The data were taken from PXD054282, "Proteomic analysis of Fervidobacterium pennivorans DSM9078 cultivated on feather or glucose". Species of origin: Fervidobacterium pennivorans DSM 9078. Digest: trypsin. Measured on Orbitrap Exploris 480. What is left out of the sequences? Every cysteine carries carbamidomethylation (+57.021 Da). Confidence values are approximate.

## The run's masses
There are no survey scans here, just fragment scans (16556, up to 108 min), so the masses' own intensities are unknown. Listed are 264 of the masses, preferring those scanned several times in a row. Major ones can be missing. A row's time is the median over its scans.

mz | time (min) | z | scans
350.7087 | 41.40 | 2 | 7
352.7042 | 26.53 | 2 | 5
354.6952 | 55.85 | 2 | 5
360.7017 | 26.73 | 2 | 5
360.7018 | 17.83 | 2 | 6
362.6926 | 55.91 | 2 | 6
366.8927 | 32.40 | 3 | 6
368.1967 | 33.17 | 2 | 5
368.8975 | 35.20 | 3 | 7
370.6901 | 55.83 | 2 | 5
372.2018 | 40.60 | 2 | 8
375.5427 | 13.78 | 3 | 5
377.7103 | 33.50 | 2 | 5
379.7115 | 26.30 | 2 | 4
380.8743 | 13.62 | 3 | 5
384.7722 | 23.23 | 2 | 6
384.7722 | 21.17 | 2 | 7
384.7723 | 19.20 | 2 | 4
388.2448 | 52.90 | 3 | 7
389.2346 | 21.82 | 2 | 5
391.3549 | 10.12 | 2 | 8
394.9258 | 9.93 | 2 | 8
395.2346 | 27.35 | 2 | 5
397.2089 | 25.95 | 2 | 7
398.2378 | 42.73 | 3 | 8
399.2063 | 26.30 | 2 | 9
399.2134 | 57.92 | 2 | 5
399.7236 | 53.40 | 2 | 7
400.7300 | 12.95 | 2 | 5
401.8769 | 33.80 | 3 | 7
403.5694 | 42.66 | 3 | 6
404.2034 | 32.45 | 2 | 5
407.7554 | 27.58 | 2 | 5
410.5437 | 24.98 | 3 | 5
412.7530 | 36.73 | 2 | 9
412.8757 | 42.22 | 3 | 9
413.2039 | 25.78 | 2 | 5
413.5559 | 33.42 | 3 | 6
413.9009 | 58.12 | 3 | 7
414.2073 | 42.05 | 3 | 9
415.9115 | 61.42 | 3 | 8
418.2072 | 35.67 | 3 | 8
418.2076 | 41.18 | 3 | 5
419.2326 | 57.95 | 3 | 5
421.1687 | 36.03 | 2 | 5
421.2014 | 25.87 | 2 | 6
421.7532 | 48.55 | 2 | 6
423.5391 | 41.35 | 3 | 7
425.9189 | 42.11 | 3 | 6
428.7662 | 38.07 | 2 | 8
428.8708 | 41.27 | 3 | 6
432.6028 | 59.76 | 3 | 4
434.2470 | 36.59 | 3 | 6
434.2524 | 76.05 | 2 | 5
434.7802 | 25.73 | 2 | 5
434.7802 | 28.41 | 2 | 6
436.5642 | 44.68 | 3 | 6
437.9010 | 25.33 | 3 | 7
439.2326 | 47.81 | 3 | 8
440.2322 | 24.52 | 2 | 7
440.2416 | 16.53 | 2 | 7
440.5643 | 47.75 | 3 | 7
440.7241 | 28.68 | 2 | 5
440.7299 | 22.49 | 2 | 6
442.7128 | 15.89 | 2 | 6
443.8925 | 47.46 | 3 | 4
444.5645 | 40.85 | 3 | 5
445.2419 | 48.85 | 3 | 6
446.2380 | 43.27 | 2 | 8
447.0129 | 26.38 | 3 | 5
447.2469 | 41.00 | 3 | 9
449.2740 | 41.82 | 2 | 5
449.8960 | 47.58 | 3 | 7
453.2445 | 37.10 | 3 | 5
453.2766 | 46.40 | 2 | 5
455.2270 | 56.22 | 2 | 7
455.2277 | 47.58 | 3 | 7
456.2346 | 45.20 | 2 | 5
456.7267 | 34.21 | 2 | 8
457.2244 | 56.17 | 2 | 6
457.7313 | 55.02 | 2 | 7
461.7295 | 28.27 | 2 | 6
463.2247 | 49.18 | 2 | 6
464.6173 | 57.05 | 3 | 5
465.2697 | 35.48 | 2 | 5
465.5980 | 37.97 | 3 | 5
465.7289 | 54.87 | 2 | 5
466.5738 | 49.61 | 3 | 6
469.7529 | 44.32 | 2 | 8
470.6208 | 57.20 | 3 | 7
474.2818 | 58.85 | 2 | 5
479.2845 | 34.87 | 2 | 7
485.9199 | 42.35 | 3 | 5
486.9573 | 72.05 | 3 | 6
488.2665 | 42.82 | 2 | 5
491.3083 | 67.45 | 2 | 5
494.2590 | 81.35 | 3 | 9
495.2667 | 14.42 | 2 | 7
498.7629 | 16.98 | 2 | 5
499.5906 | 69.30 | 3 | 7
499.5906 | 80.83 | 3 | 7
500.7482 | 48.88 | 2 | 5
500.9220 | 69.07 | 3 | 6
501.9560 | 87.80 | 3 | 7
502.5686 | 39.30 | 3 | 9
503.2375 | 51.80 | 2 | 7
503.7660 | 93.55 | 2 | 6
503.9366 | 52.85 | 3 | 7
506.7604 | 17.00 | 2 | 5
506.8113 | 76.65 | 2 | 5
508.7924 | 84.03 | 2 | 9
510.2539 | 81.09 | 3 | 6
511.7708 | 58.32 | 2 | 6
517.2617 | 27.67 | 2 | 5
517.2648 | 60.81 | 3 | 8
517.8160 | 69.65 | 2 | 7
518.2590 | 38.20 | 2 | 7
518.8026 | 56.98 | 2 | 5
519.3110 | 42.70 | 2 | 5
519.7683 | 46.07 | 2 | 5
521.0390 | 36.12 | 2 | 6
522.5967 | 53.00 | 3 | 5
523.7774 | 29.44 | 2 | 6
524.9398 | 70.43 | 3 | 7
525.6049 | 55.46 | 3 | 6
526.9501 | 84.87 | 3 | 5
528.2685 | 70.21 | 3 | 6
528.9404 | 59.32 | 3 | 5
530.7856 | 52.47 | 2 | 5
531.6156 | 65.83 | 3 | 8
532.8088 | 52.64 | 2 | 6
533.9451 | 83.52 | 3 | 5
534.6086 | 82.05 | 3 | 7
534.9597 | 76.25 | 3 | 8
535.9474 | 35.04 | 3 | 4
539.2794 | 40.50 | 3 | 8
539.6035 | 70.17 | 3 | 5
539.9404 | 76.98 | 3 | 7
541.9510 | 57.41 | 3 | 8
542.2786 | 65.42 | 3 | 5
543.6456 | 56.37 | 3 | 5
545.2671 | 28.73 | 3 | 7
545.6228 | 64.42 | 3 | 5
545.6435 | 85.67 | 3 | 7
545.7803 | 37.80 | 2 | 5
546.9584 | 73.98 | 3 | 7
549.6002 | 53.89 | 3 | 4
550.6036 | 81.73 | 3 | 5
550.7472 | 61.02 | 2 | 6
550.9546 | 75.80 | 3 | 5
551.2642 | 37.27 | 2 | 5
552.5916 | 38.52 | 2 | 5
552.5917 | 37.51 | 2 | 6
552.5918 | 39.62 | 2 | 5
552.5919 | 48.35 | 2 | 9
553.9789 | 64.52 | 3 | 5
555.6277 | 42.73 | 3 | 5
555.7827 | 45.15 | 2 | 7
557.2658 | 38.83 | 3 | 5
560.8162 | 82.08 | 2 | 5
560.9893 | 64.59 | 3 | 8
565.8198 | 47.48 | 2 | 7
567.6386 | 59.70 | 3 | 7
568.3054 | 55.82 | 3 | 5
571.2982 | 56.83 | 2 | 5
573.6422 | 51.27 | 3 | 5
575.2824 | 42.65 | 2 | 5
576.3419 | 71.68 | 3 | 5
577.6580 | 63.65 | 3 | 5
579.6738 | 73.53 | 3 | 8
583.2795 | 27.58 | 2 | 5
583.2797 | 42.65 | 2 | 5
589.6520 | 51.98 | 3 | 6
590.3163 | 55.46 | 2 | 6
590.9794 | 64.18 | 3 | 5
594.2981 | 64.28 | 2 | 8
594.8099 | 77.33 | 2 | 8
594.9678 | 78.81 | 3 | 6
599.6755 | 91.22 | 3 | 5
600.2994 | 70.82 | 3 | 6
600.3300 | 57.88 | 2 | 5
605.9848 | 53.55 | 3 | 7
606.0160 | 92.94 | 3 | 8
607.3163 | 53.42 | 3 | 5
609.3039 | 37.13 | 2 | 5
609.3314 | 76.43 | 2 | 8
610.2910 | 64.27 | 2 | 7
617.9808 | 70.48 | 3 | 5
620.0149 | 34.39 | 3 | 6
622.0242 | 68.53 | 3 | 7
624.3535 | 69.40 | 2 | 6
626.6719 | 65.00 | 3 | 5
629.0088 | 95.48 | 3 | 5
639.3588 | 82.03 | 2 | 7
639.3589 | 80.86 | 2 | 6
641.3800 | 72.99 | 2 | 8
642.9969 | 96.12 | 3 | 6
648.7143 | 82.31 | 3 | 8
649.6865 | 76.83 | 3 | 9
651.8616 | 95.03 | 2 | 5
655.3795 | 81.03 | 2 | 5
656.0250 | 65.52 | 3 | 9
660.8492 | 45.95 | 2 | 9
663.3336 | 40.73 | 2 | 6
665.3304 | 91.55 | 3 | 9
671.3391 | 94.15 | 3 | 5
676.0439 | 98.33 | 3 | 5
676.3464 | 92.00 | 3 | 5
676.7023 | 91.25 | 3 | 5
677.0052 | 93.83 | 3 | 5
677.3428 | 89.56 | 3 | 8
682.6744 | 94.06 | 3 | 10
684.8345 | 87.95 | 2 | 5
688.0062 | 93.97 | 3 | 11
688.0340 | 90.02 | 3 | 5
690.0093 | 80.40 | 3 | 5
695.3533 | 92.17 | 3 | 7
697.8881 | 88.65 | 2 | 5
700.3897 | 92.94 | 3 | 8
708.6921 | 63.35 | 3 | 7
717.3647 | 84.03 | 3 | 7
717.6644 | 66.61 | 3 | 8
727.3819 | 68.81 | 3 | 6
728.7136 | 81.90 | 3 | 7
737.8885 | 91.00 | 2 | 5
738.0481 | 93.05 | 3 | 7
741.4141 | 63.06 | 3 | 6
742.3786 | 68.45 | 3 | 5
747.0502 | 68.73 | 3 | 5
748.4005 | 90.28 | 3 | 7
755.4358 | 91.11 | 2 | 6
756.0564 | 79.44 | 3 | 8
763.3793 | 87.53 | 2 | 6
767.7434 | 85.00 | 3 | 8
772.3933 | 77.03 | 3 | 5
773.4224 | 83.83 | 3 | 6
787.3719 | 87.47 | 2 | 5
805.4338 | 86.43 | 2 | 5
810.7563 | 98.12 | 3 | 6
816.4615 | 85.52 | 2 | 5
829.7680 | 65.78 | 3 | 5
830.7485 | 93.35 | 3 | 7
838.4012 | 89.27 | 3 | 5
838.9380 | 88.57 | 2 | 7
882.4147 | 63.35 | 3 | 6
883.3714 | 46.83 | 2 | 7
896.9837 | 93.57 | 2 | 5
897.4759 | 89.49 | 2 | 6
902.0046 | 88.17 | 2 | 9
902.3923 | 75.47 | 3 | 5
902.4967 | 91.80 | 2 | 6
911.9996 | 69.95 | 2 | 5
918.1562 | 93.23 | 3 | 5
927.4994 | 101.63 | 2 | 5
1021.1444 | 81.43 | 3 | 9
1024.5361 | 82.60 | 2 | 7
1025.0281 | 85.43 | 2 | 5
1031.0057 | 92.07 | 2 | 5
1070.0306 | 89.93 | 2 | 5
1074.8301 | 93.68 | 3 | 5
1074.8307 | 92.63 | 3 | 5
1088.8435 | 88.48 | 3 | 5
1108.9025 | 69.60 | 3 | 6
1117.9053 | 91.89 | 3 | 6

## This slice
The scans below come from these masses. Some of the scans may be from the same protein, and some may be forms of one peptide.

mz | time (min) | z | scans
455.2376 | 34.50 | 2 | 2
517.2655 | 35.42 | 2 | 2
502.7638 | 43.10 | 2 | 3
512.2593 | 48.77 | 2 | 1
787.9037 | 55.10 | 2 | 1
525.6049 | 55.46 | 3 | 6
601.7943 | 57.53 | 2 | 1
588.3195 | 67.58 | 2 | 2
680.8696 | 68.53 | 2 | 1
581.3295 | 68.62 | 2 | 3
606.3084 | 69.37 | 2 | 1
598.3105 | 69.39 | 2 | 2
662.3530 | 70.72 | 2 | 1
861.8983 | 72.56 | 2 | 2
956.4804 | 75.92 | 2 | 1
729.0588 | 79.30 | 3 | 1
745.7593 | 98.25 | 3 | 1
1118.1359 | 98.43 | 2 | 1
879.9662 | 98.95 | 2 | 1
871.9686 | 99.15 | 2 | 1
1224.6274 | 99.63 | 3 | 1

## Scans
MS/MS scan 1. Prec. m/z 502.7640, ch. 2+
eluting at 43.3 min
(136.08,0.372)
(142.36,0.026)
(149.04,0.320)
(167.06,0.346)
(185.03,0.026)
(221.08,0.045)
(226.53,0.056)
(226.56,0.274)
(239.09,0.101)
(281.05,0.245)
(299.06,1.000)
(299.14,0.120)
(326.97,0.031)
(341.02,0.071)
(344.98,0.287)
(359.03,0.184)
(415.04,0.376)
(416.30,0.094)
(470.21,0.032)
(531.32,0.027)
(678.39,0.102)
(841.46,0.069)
Annotation: 416.30 (y3+); 531.32 (y4+); 678.39 (y5+); 841.46 (y6+); 299.14 (a2+); 136.08 (Imm-Y)
Shortlist:
- YYFDLRK: very strong

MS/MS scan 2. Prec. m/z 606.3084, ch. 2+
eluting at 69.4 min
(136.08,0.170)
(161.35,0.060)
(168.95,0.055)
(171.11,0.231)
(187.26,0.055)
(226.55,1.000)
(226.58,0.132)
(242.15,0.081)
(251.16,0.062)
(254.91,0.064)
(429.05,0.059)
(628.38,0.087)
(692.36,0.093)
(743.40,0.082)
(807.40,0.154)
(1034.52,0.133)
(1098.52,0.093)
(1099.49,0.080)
Annotation: 807.40 (y7+); 1098.52 (y10+); 171.11 (b2+); 242.15 (b3+); 628.38 (y6-CH4SO+); 743.40 (y7-CH4SO+); 1034.52 (y10-CH4SO+); 136.08 (Imm-Y)
Shortlist:
- IGAYDGIM(+15.99)SLR: very strong

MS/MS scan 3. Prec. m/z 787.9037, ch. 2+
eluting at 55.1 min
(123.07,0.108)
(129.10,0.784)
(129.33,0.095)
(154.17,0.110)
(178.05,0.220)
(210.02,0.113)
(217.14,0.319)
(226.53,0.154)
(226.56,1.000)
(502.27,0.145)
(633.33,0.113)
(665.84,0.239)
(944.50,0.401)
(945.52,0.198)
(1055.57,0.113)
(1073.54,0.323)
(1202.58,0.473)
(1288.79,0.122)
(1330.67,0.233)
Annotation: 944.50 (y8+); 1073.54 (y9+); 1202.58 (y10+); 1330.67 (y11+); 665.84 (y11++); 502.27 (b4+); 217.14 (a2+)
Shortlist:
- MLKEEGIENVWAR: strong

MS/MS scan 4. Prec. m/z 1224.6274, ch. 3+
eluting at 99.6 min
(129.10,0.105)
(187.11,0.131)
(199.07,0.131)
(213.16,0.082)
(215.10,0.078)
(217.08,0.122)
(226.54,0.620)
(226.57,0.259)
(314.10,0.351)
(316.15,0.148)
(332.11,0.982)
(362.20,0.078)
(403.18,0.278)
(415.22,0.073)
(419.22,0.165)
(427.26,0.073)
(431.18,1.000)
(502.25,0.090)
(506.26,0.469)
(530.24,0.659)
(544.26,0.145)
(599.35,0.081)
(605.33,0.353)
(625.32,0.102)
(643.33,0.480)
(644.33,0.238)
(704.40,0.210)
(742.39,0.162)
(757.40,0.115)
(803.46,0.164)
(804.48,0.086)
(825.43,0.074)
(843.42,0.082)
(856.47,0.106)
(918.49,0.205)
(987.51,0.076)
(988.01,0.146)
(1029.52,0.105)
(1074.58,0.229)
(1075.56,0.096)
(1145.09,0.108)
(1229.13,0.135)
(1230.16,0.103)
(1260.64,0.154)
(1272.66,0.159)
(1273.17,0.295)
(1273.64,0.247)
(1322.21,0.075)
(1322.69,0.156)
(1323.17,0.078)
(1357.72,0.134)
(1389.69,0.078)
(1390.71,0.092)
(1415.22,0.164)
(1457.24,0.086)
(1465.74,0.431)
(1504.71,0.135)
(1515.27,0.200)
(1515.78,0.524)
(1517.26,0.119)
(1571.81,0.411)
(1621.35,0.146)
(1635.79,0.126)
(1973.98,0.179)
Annotation: 362.20 (y3+); 419.22 (y4+); 506.26 (y5+); 605.33 (y6+); 704.40 (y7+); 803.46 (y8+); 918.49 (y9+); 1074.58 (y11+); 1260.64 (y12+); 1389.69 (y13+); 1504.71 (y14+); 1635.79 (y15+); 1973.98 (y18+); 987.51 (y18++); 1229.13 (y23++); 1272.66 (y24++); 1322.21 (y25++); 1357.72 (y26++); 1415.22 (y27++); 1465.74 (y28++); 1515.27 (y29++); 1571.81 (y30++); 1621.35 (y31++); 217.08 (b2+); 332.11 (b3+); 431.18 (b4+); 530.24 (b5+); 643.33 (b6+); 742.39 (b7+); 1029.52 (b10+); 129.10 (y1-H2O+); 1457.24 (y28-NH3++); 199.07 (b2-H2O+); 314.10 (b3-H2O+); 625.32 (b6-H2O+); 825.43 (b8-H2O+); 1075.56 (b21-H2O++); 403.18 (a4+); 502.25 (a5+); 187.11 (internal-VS); 213.16 (internal-VL); 215.10 (internal-DV); 316.15 (internal-TDV); 415.22 (internal-TDVV); 427.26 (internal-DVVL); 988.01 (y18++ iso1); 1273.17 (y24++ iso1); 1515.78 (y29++ iso1)
Shortlist:
- DTDVVLVTDAVSGLLAEPLKMDEWGVDVVVSGSQK: very strong

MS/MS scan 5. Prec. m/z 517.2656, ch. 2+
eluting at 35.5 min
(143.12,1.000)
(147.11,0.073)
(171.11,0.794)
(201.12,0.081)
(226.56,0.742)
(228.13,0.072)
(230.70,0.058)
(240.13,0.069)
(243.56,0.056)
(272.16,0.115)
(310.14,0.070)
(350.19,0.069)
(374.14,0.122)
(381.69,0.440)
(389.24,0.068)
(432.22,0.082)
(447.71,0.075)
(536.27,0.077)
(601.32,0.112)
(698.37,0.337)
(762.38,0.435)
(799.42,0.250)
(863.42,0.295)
Annotation: 147.11 (y1+); 389.24 (y3+); 536.27 (y4+); 762.38 (y6+); 381.69 (y6++); 863.42 (y7+); 432.22 (y7++); 171.11 (b2+); 272.16 (b3+); 601.32 (y5-CH4SO+); 698.37 (y6-CH4SO+); 799.42 (y7-CH4SO+); 143.12 (a2+); 201.12 (internal-VT); 374.14 (internal-PEM(+15.99))
Shortlist:
- AVTPEM(+15.99)IEK: very strong

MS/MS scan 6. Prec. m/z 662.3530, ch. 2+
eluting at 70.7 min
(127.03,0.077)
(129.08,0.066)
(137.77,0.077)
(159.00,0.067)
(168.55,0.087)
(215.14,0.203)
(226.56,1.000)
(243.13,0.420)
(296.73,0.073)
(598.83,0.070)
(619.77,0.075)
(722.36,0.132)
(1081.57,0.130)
Annotation: 722.36 (y7+); 1081.57 (y10+); 243.13 (b2+); 215.14 (a2+)
Shortlist:
- IELFVSNSMVGK: weak

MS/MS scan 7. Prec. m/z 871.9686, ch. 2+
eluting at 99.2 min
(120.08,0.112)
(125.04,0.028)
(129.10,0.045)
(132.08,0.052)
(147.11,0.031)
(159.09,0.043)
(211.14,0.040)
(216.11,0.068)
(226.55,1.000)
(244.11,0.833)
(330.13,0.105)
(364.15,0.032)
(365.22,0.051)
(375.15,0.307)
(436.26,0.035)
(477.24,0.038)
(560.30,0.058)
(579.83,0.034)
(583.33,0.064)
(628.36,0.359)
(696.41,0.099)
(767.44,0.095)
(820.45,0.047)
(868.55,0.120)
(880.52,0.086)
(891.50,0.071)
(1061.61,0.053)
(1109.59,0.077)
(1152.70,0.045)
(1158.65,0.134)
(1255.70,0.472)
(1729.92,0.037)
Annotation: 147.11 (y1+); 560.30 (y5+); 820.45 (y7+); 891.50 (y8+); 1061.61 (y10+); 1158.65 (y11+); 579.83 (y11++); 1255.70 (y12+); 628.36 (y12++); 244.11 (b2+); 375.15 (b3+); 129.10 (y1-H2O+); 216.11 (a2+); 211.14 (internal-LP); 365.22 (internal-LPPG); 436.26 (internal-PPGLA); 583.33 (internal-PPGLAF); 120.08 (Imm-F); 159.09 (Imm-W)
Shortlist:
- GWMLPPGLAFIAINDK: very strong

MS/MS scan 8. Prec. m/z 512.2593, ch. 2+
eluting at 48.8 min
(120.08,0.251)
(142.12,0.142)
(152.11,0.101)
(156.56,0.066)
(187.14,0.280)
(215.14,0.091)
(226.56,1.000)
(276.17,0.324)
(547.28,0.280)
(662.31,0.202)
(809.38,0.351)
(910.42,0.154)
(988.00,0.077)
Annotation: 276.17 (y2+); 547.28 (y5+); 662.31 (y6+); 809.38 (y7+); 910.42 (y8+); 215.14 (b2+); 187.14 (a2+); 120.08 (Imm-F)
Shortlist:
- LTFDGVDTR: very strong

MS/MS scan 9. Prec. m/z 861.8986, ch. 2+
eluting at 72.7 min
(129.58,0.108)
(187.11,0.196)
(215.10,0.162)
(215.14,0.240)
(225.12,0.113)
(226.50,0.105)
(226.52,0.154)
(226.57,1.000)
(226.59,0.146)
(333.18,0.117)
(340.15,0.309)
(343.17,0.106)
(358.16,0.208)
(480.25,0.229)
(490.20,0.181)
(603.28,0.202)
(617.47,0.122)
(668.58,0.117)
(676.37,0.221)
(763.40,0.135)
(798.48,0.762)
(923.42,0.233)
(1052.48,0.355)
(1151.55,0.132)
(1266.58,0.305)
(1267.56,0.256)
Annotation: 333.18 (y3+); 480.25 (y4+); 676.37 (y6+); 763.40 (y7+); 1052.48 (y9+); 1151.55 (y10+); 1266.58 (y11+); 358.16 (b3+); 225.12 (b2-H2O+); 340.15 (b3-H2O+); 215.14 (a2+); 187.11 (internal-DV-CO); 215.10 (internal-DV)
Shortlist:
- ELDVDVECSPVFGEK: very strong

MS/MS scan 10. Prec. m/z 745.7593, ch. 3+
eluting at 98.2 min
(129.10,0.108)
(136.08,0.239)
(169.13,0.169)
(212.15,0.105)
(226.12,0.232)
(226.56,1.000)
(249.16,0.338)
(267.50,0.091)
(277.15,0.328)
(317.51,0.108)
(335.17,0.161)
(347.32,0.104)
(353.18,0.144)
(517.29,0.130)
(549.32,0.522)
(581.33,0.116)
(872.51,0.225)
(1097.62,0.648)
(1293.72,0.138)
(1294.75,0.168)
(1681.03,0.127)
Annotation: 517.29 (y5+); 872.51 (y8+); 1097.62 (y10+); 549.32 (y10++); 1293.72 (y12+); 277.15 (b2+); 129.10 (y1-H2O+); 249.16 (a2+); 226.12 (internal-PQ); 353.18 (internal-PGPT); 136.08 (Imm-Y)
Shortlist:
- YLLLSPGPTPVPQEILLEGAK: strong

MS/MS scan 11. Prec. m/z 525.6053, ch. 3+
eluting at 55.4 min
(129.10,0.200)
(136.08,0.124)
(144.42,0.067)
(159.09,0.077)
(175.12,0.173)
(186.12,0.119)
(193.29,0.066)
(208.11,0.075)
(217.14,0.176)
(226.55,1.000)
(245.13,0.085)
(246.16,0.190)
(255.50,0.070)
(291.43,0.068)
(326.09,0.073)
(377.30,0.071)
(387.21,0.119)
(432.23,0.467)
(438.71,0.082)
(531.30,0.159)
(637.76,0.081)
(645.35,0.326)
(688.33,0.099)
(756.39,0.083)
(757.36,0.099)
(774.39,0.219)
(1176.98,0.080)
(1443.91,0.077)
Annotation: 175.12 (y1+); 246.16 (y2+); 432.23 (y3+); 531.30 (y4+); 645.35 (y5+); 774.39 (y6+); 245.13 (b2+); 688.33 (b6+); 208.11 (y3-NH3++); 756.39 (y6-H2O+); 757.36 (y6-NH3+); 217.14 (a2+); 159.09 (Imm-W)
Shortlist:
- MLKEEGIENVWAR: very strong

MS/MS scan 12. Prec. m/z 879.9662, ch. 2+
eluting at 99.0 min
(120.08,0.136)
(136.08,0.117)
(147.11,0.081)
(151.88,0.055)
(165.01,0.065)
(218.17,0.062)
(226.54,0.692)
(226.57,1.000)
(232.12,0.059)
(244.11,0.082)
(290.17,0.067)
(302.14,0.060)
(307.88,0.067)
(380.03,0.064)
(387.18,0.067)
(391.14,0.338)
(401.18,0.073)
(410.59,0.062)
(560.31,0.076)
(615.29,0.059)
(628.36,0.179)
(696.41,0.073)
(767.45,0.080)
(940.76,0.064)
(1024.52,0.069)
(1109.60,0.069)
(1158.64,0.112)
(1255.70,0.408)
Relative to scan 7, this peptide measures about 16.00 Da heavier. The peaks in common include scan 7's b2+, y1+, y5+, y11+, y12+ and y12++. Shifted by that mass: that scan's b3+ to 391.14.
Annotation: 147.11 (y1+); 560.31 (y5+); 1158.64 (y11+); 1255.70 (y12+); 628.36 (y12++); 244.11 (b2+); 391.14 (b3+); 120.08 (Imm-F)
Shortlist:
- GWM(+15.99)LPPGLAFIAINDK: strong

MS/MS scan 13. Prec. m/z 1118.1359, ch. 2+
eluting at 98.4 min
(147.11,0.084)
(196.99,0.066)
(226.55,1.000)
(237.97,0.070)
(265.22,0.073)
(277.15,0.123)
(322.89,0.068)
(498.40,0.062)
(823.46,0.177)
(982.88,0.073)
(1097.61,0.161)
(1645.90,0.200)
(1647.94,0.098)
Annotation: 147.11 (y1+); 1097.61 (y10+); 1645.90 (y16+); 823.46 (y16++); 277.15 (b2+)
Shortlist:
- YLLLSPGPTPVPQEILLEGAK: weak

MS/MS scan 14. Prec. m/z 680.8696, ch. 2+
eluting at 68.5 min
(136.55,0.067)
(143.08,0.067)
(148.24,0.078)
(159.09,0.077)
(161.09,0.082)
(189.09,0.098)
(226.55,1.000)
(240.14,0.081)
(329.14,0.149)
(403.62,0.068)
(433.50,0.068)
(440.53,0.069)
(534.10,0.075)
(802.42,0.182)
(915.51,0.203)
Annotation: 802.42 (y7+); 915.51 (y8+); 189.09 (b2+); 329.14 (b4-H2O+); 161.09 (a2+)
Shortlist:
- STGTVIDLENIAK: strong

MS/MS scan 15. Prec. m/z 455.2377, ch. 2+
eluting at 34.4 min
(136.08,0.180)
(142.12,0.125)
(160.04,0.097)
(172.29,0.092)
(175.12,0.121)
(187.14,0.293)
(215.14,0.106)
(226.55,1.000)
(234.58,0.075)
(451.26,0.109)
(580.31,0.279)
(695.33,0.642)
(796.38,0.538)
Annotation: 175.12 (y1+); 451.26 (y3+); 580.31 (y4+); 695.33 (y5+); 796.38 (y6+); 215.14 (b2+); 187.14 (a2+); 136.08 (Imm-Y)
Shortlist:
- LTDEYLR: moderate
- ITDEIYR: very weak
Another sequence also explains some of the peaks.

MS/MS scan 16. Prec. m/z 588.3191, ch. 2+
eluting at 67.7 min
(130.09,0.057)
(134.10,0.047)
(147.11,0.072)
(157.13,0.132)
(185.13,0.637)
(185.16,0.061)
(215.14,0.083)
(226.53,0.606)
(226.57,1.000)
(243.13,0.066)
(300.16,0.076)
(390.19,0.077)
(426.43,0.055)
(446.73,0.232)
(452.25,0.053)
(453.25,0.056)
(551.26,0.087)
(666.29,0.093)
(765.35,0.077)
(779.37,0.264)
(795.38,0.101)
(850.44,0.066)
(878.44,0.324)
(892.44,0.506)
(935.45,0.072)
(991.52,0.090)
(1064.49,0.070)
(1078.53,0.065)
Annotation: 147.11 (y1+); 452.25 (y4+); 795.38 (y7+); 892.44 (y8+); 446.73 (y8++); 991.52 (y9+); 185.13 (b2+); 130.09 (y1-NH3+); 157.13 (a2+)
Shortlist:
- IAVPDDITGFK: very strong

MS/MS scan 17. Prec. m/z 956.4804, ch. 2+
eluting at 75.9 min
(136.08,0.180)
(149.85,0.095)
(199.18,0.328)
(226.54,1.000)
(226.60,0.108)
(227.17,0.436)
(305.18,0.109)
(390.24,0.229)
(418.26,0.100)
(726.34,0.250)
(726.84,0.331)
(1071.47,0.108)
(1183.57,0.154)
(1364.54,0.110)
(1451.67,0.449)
Annotation: 305.18 (y3+); 418.26 (y4+); 1183.57 (y10+); 1451.67 (y13+); 726.34 (y13++); 227.17 (b2+); 390.24 (b3+); 199.18 (a2+); 136.08 (Imm-Y); 726.84 (y13++ iso1)
Shortlist:
- IIYAPGNLCEAYELSAK: strong

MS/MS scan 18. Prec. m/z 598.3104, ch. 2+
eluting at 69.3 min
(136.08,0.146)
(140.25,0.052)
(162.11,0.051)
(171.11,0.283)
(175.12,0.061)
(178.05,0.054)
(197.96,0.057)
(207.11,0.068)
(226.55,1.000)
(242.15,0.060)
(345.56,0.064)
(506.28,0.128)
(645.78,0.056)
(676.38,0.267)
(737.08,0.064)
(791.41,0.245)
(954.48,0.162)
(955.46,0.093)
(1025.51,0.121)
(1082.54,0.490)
Relative to scan 2, the neutral mass is about 16.00 Da lighter. Recurring here: that scan's b2+ and b3+. Shifted by that mass: scan 2's y7+ to 791.41, y10+ to 1082.54.
Annotation: 175.12 (y1+); 506.28 (y4+); 676.38 (y6+); 791.41 (y7+); 954.48 (y8+); 1025.51 (y9+); 1082.54 (y10+); 171.11 (b2+); 242.15 (b3+); 136.08 (Imm-Y)
Shortlist:
- IGAYDGIMSLR: very strong

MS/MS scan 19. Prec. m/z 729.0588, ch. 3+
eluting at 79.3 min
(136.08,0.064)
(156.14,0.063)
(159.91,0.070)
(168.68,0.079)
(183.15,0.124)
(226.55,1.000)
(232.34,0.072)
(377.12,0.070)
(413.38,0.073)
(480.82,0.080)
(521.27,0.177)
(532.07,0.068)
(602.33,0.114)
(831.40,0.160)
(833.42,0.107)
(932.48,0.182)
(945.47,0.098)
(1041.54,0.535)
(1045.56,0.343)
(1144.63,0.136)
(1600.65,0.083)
Annotation: 602.33 (y5+); 831.40 (y7+); 1041.54 (y9+); 521.27 (y9++); 833.42 (b7+); 932.48 (b8+); 1045.56 (b9+); 1144.63 (b10+); 136.08 (Imm-Y)
Shortlist:
- AYVDRIDVLVPLNDNAIER: strong

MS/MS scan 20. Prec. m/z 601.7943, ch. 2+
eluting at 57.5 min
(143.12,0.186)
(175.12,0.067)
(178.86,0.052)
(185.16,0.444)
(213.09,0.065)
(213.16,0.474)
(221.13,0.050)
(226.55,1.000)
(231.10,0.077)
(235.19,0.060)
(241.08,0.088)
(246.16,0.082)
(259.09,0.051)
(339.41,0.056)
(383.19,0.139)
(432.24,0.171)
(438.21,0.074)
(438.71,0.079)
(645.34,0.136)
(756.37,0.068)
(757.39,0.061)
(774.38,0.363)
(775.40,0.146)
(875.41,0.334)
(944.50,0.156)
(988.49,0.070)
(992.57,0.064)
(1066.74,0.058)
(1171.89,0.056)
Compared with scan 11, this peptide measures about 372.22 Da lighter. The peaks in common include scan 11's y1+, y2+, y3+, y5+ and y6+.
Annotation: 175.12 (y1+); 246.16 (y2+); 432.24 (y3+); 645.34 (y5+); 774.38 (y6+); 944.50 (y8+); 259.09 (b2+); 241.08 (b2-H2O+); 231.10 (a2+)
Shortlist:
- EEGIENVWAR: very strong

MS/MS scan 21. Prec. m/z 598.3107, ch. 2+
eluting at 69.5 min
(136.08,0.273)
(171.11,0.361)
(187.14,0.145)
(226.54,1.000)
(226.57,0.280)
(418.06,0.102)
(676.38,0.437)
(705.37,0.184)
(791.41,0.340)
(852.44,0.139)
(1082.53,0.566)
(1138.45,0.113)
The same precursor as scan 18 and at about the same time. Shared peaks include that scan's b2+, y6+, y7+ and y10+.
Annotation: 676.38 (y6+); 791.41 (y7+); 1082.53 (y10+); 171.11 (b2+); 136.08 (Imm-Y)
Shortlist:
- IGAYDGIMSLR: strong

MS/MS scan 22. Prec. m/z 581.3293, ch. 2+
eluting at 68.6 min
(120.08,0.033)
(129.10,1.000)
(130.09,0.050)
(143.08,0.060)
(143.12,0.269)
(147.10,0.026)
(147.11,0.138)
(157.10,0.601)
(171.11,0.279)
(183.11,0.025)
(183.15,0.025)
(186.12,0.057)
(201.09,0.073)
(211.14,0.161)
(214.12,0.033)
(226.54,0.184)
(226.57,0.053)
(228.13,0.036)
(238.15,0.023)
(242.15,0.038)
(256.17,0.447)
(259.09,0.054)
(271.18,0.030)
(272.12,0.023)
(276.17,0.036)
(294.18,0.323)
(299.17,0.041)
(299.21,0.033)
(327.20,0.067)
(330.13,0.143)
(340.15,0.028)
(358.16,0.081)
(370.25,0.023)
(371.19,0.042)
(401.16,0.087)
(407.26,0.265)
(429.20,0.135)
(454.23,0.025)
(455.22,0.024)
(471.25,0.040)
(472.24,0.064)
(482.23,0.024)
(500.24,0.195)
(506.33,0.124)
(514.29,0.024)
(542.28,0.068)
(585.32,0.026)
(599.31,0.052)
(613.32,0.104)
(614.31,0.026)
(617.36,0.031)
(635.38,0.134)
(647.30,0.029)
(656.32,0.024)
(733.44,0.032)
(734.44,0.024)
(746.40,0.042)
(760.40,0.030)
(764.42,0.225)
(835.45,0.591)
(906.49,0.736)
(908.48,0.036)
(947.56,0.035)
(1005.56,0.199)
Annotation: 147.11 (y1+); 294.18 (y2+); 407.26 (y3+); 506.33 (y4+); 635.38 (y5+); 764.42 (y6+); 835.45 (y7+); 906.49 (y8+); 1005.56 (y9+); 157.10 (b2+); 256.17 (b3+); 327.20 (b4+); 656.32 (b7+); 130.09 (y1-NH3+); 276.17 (y2-H2O+); 617.36 (y5-H2O+); 746.40 (y6-H2O+); 238.15 (b3-H2O+); 129.10 (a2+); 299.21 (a4+); 143.08 (internal-AA); 143.12 (internal-VA-CO); 171.11 (internal-VA); 201.09 (internal-AE); 242.15 (internal-VAA); 259.09 (internal-EE); 272.12 (internal-AAE); 330.13 (internal-AEE); 340.15 (internal-EEV-H2O); 358.16 (internal-EEV); 371.19 (internal-VAAE); 429.20 (internal-AEEV); 471.25 (internal-EEVL); 120.08 (Imm-F)
Shortlist:
- GVVAAEEVLFK: very strong

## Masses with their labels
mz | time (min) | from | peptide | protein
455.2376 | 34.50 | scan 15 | LTDEYLR (uncertain) | Periplasmic component of amino acid ABC-type transporter/signal transduction system (H9UEN7), if the peptide is right
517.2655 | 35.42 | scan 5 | AVTPEM(+15.99)IEK | Serine-pyruvate aminotransferase/archaeal aspartate aminotransferase (H9UAE0)
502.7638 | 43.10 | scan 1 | YYFDLRK | Serine-pyruvate aminotransferase/archaeal aspartate aminotransferase (H9UAE0)
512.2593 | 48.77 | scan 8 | LTFDGVDTR | 2-oxoacid:acceptor oxidoreductase, alpha subunit (H9UA99)
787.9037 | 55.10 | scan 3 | MLKEEGIENVWAR | Serine-pyruvate aminotransferase/archaeal aspartate aminotransferase (H9UAE0)
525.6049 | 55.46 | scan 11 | MLKEEGIENVWAR | Serine-pyruvate aminotransferase/archaeal aspartate aminotransferase (H9UAE0)
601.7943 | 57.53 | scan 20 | EEGIENVWAR | Serine-pyruvate aminotransferase/archaeal aspartate aminotransferase (H9UAE0)
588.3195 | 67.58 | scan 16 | IAVPDDITGFK | Periplasmic component of amino acid ABC-type transporter/signal transduction system (H9UEN7)
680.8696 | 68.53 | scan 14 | STGTVIDLENIAK | Serine-pyruvate aminotransferase/archaeal aspartate aminotransferase (H9UAE0)
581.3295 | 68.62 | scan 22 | GVVAAEEVLFK | Serine-pyruvate aminotransferase/archaeal aspartate aminotransferase (H9UAE0)
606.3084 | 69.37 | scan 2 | IGAYDGIM(+15.99)SLR | Periplasmic component of amino acid ABC-type transporter/signal transduction system (H9UEN7)
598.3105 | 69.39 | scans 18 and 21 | IGAYDGIMSLR | Periplasmic component of amino acid ABC-type transporter/signal transduction system (H9UEN7)
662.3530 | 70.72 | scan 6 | IELFVSNSMVGK (uncertain) | Periplasmic component of amino acid ABC-type transporter/signal transduction system (H9UEN7), if the peptide is right
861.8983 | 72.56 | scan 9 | ELDVDVECSPVFGEK | Periplasmic component of amino acid ABC-type transporter/signal transduction system (H9UEN7)
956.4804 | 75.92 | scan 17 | IIYAPGNLCEAYELSAK | 2-oxoacid:acceptor oxidoreductase, alpha subunit (H9UA99)
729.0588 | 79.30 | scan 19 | AYVDRIDVLVPLNDNAIER | 2-oxoacid:acceptor oxidoreductase, alpha subunit (H9UA99)
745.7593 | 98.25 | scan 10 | YLLLSPGPTPVPQEILLEGAK | Serine-pyruvate aminotransferase/archaeal aspartate aminotransferase (H9UAE0)
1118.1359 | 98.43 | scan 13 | YLLLSPGPTPVPQEILLEGAK (uncertain) | Serine-pyruvate aminotransferase/archaeal aspartate aminotransferase (H9UAE0), if the peptide is right
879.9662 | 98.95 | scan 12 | GWM(+15.99)LPPGLAFIAINDK | Serine-pyruvate aminotransferase/archaeal aspartate aminotransferase (H9UAE0)
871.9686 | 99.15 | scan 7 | GWMLPPGLAFIAINDK | Serine-pyruvate aminotransferase/archaeal aspartate aminotransferase (H9UAE0)
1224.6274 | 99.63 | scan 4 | DTDVVLVTDAVSGLLAEPLKMDEWGVDVVVSGSQK | Serine-pyruvate aminotransferase/archaeal aspartate aminotransferase (H9UAE0)

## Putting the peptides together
- Scans 1, 3, 4, 5, 7, 10, 11, 12, 14, 20 and 22: 9 peptides of Serine-pyruvate aminotransferase/archaeal aspartate aminotransferase (Ferpe_0342, H9UAE0). These scans cover residues 5-25, 114-122, 141-153, 157-207, 220-226, 252-264 and 366-376 of its 380 residues. Scan 13 may belong here too.
- Scans 2, 9, 16, 18 and 21: 3 peptides of Periplasmic component of amino acid ABC-type transporter/signal transduction system (Ferpe_1931, H9UEN7). These scans cover residues 317-327, 392-402 and 425-439 of its 488 residues. Scans 6 and 15 may belong here too.
- Scans 8, 17 and 19: 3 peptides of 2-oxoacid:acceptor oxidoreductase, alpha subunit (Ferpe_0301, H9UA99). These scans cover residues 65-83, 325-341 and 527-535 of its 560 residues.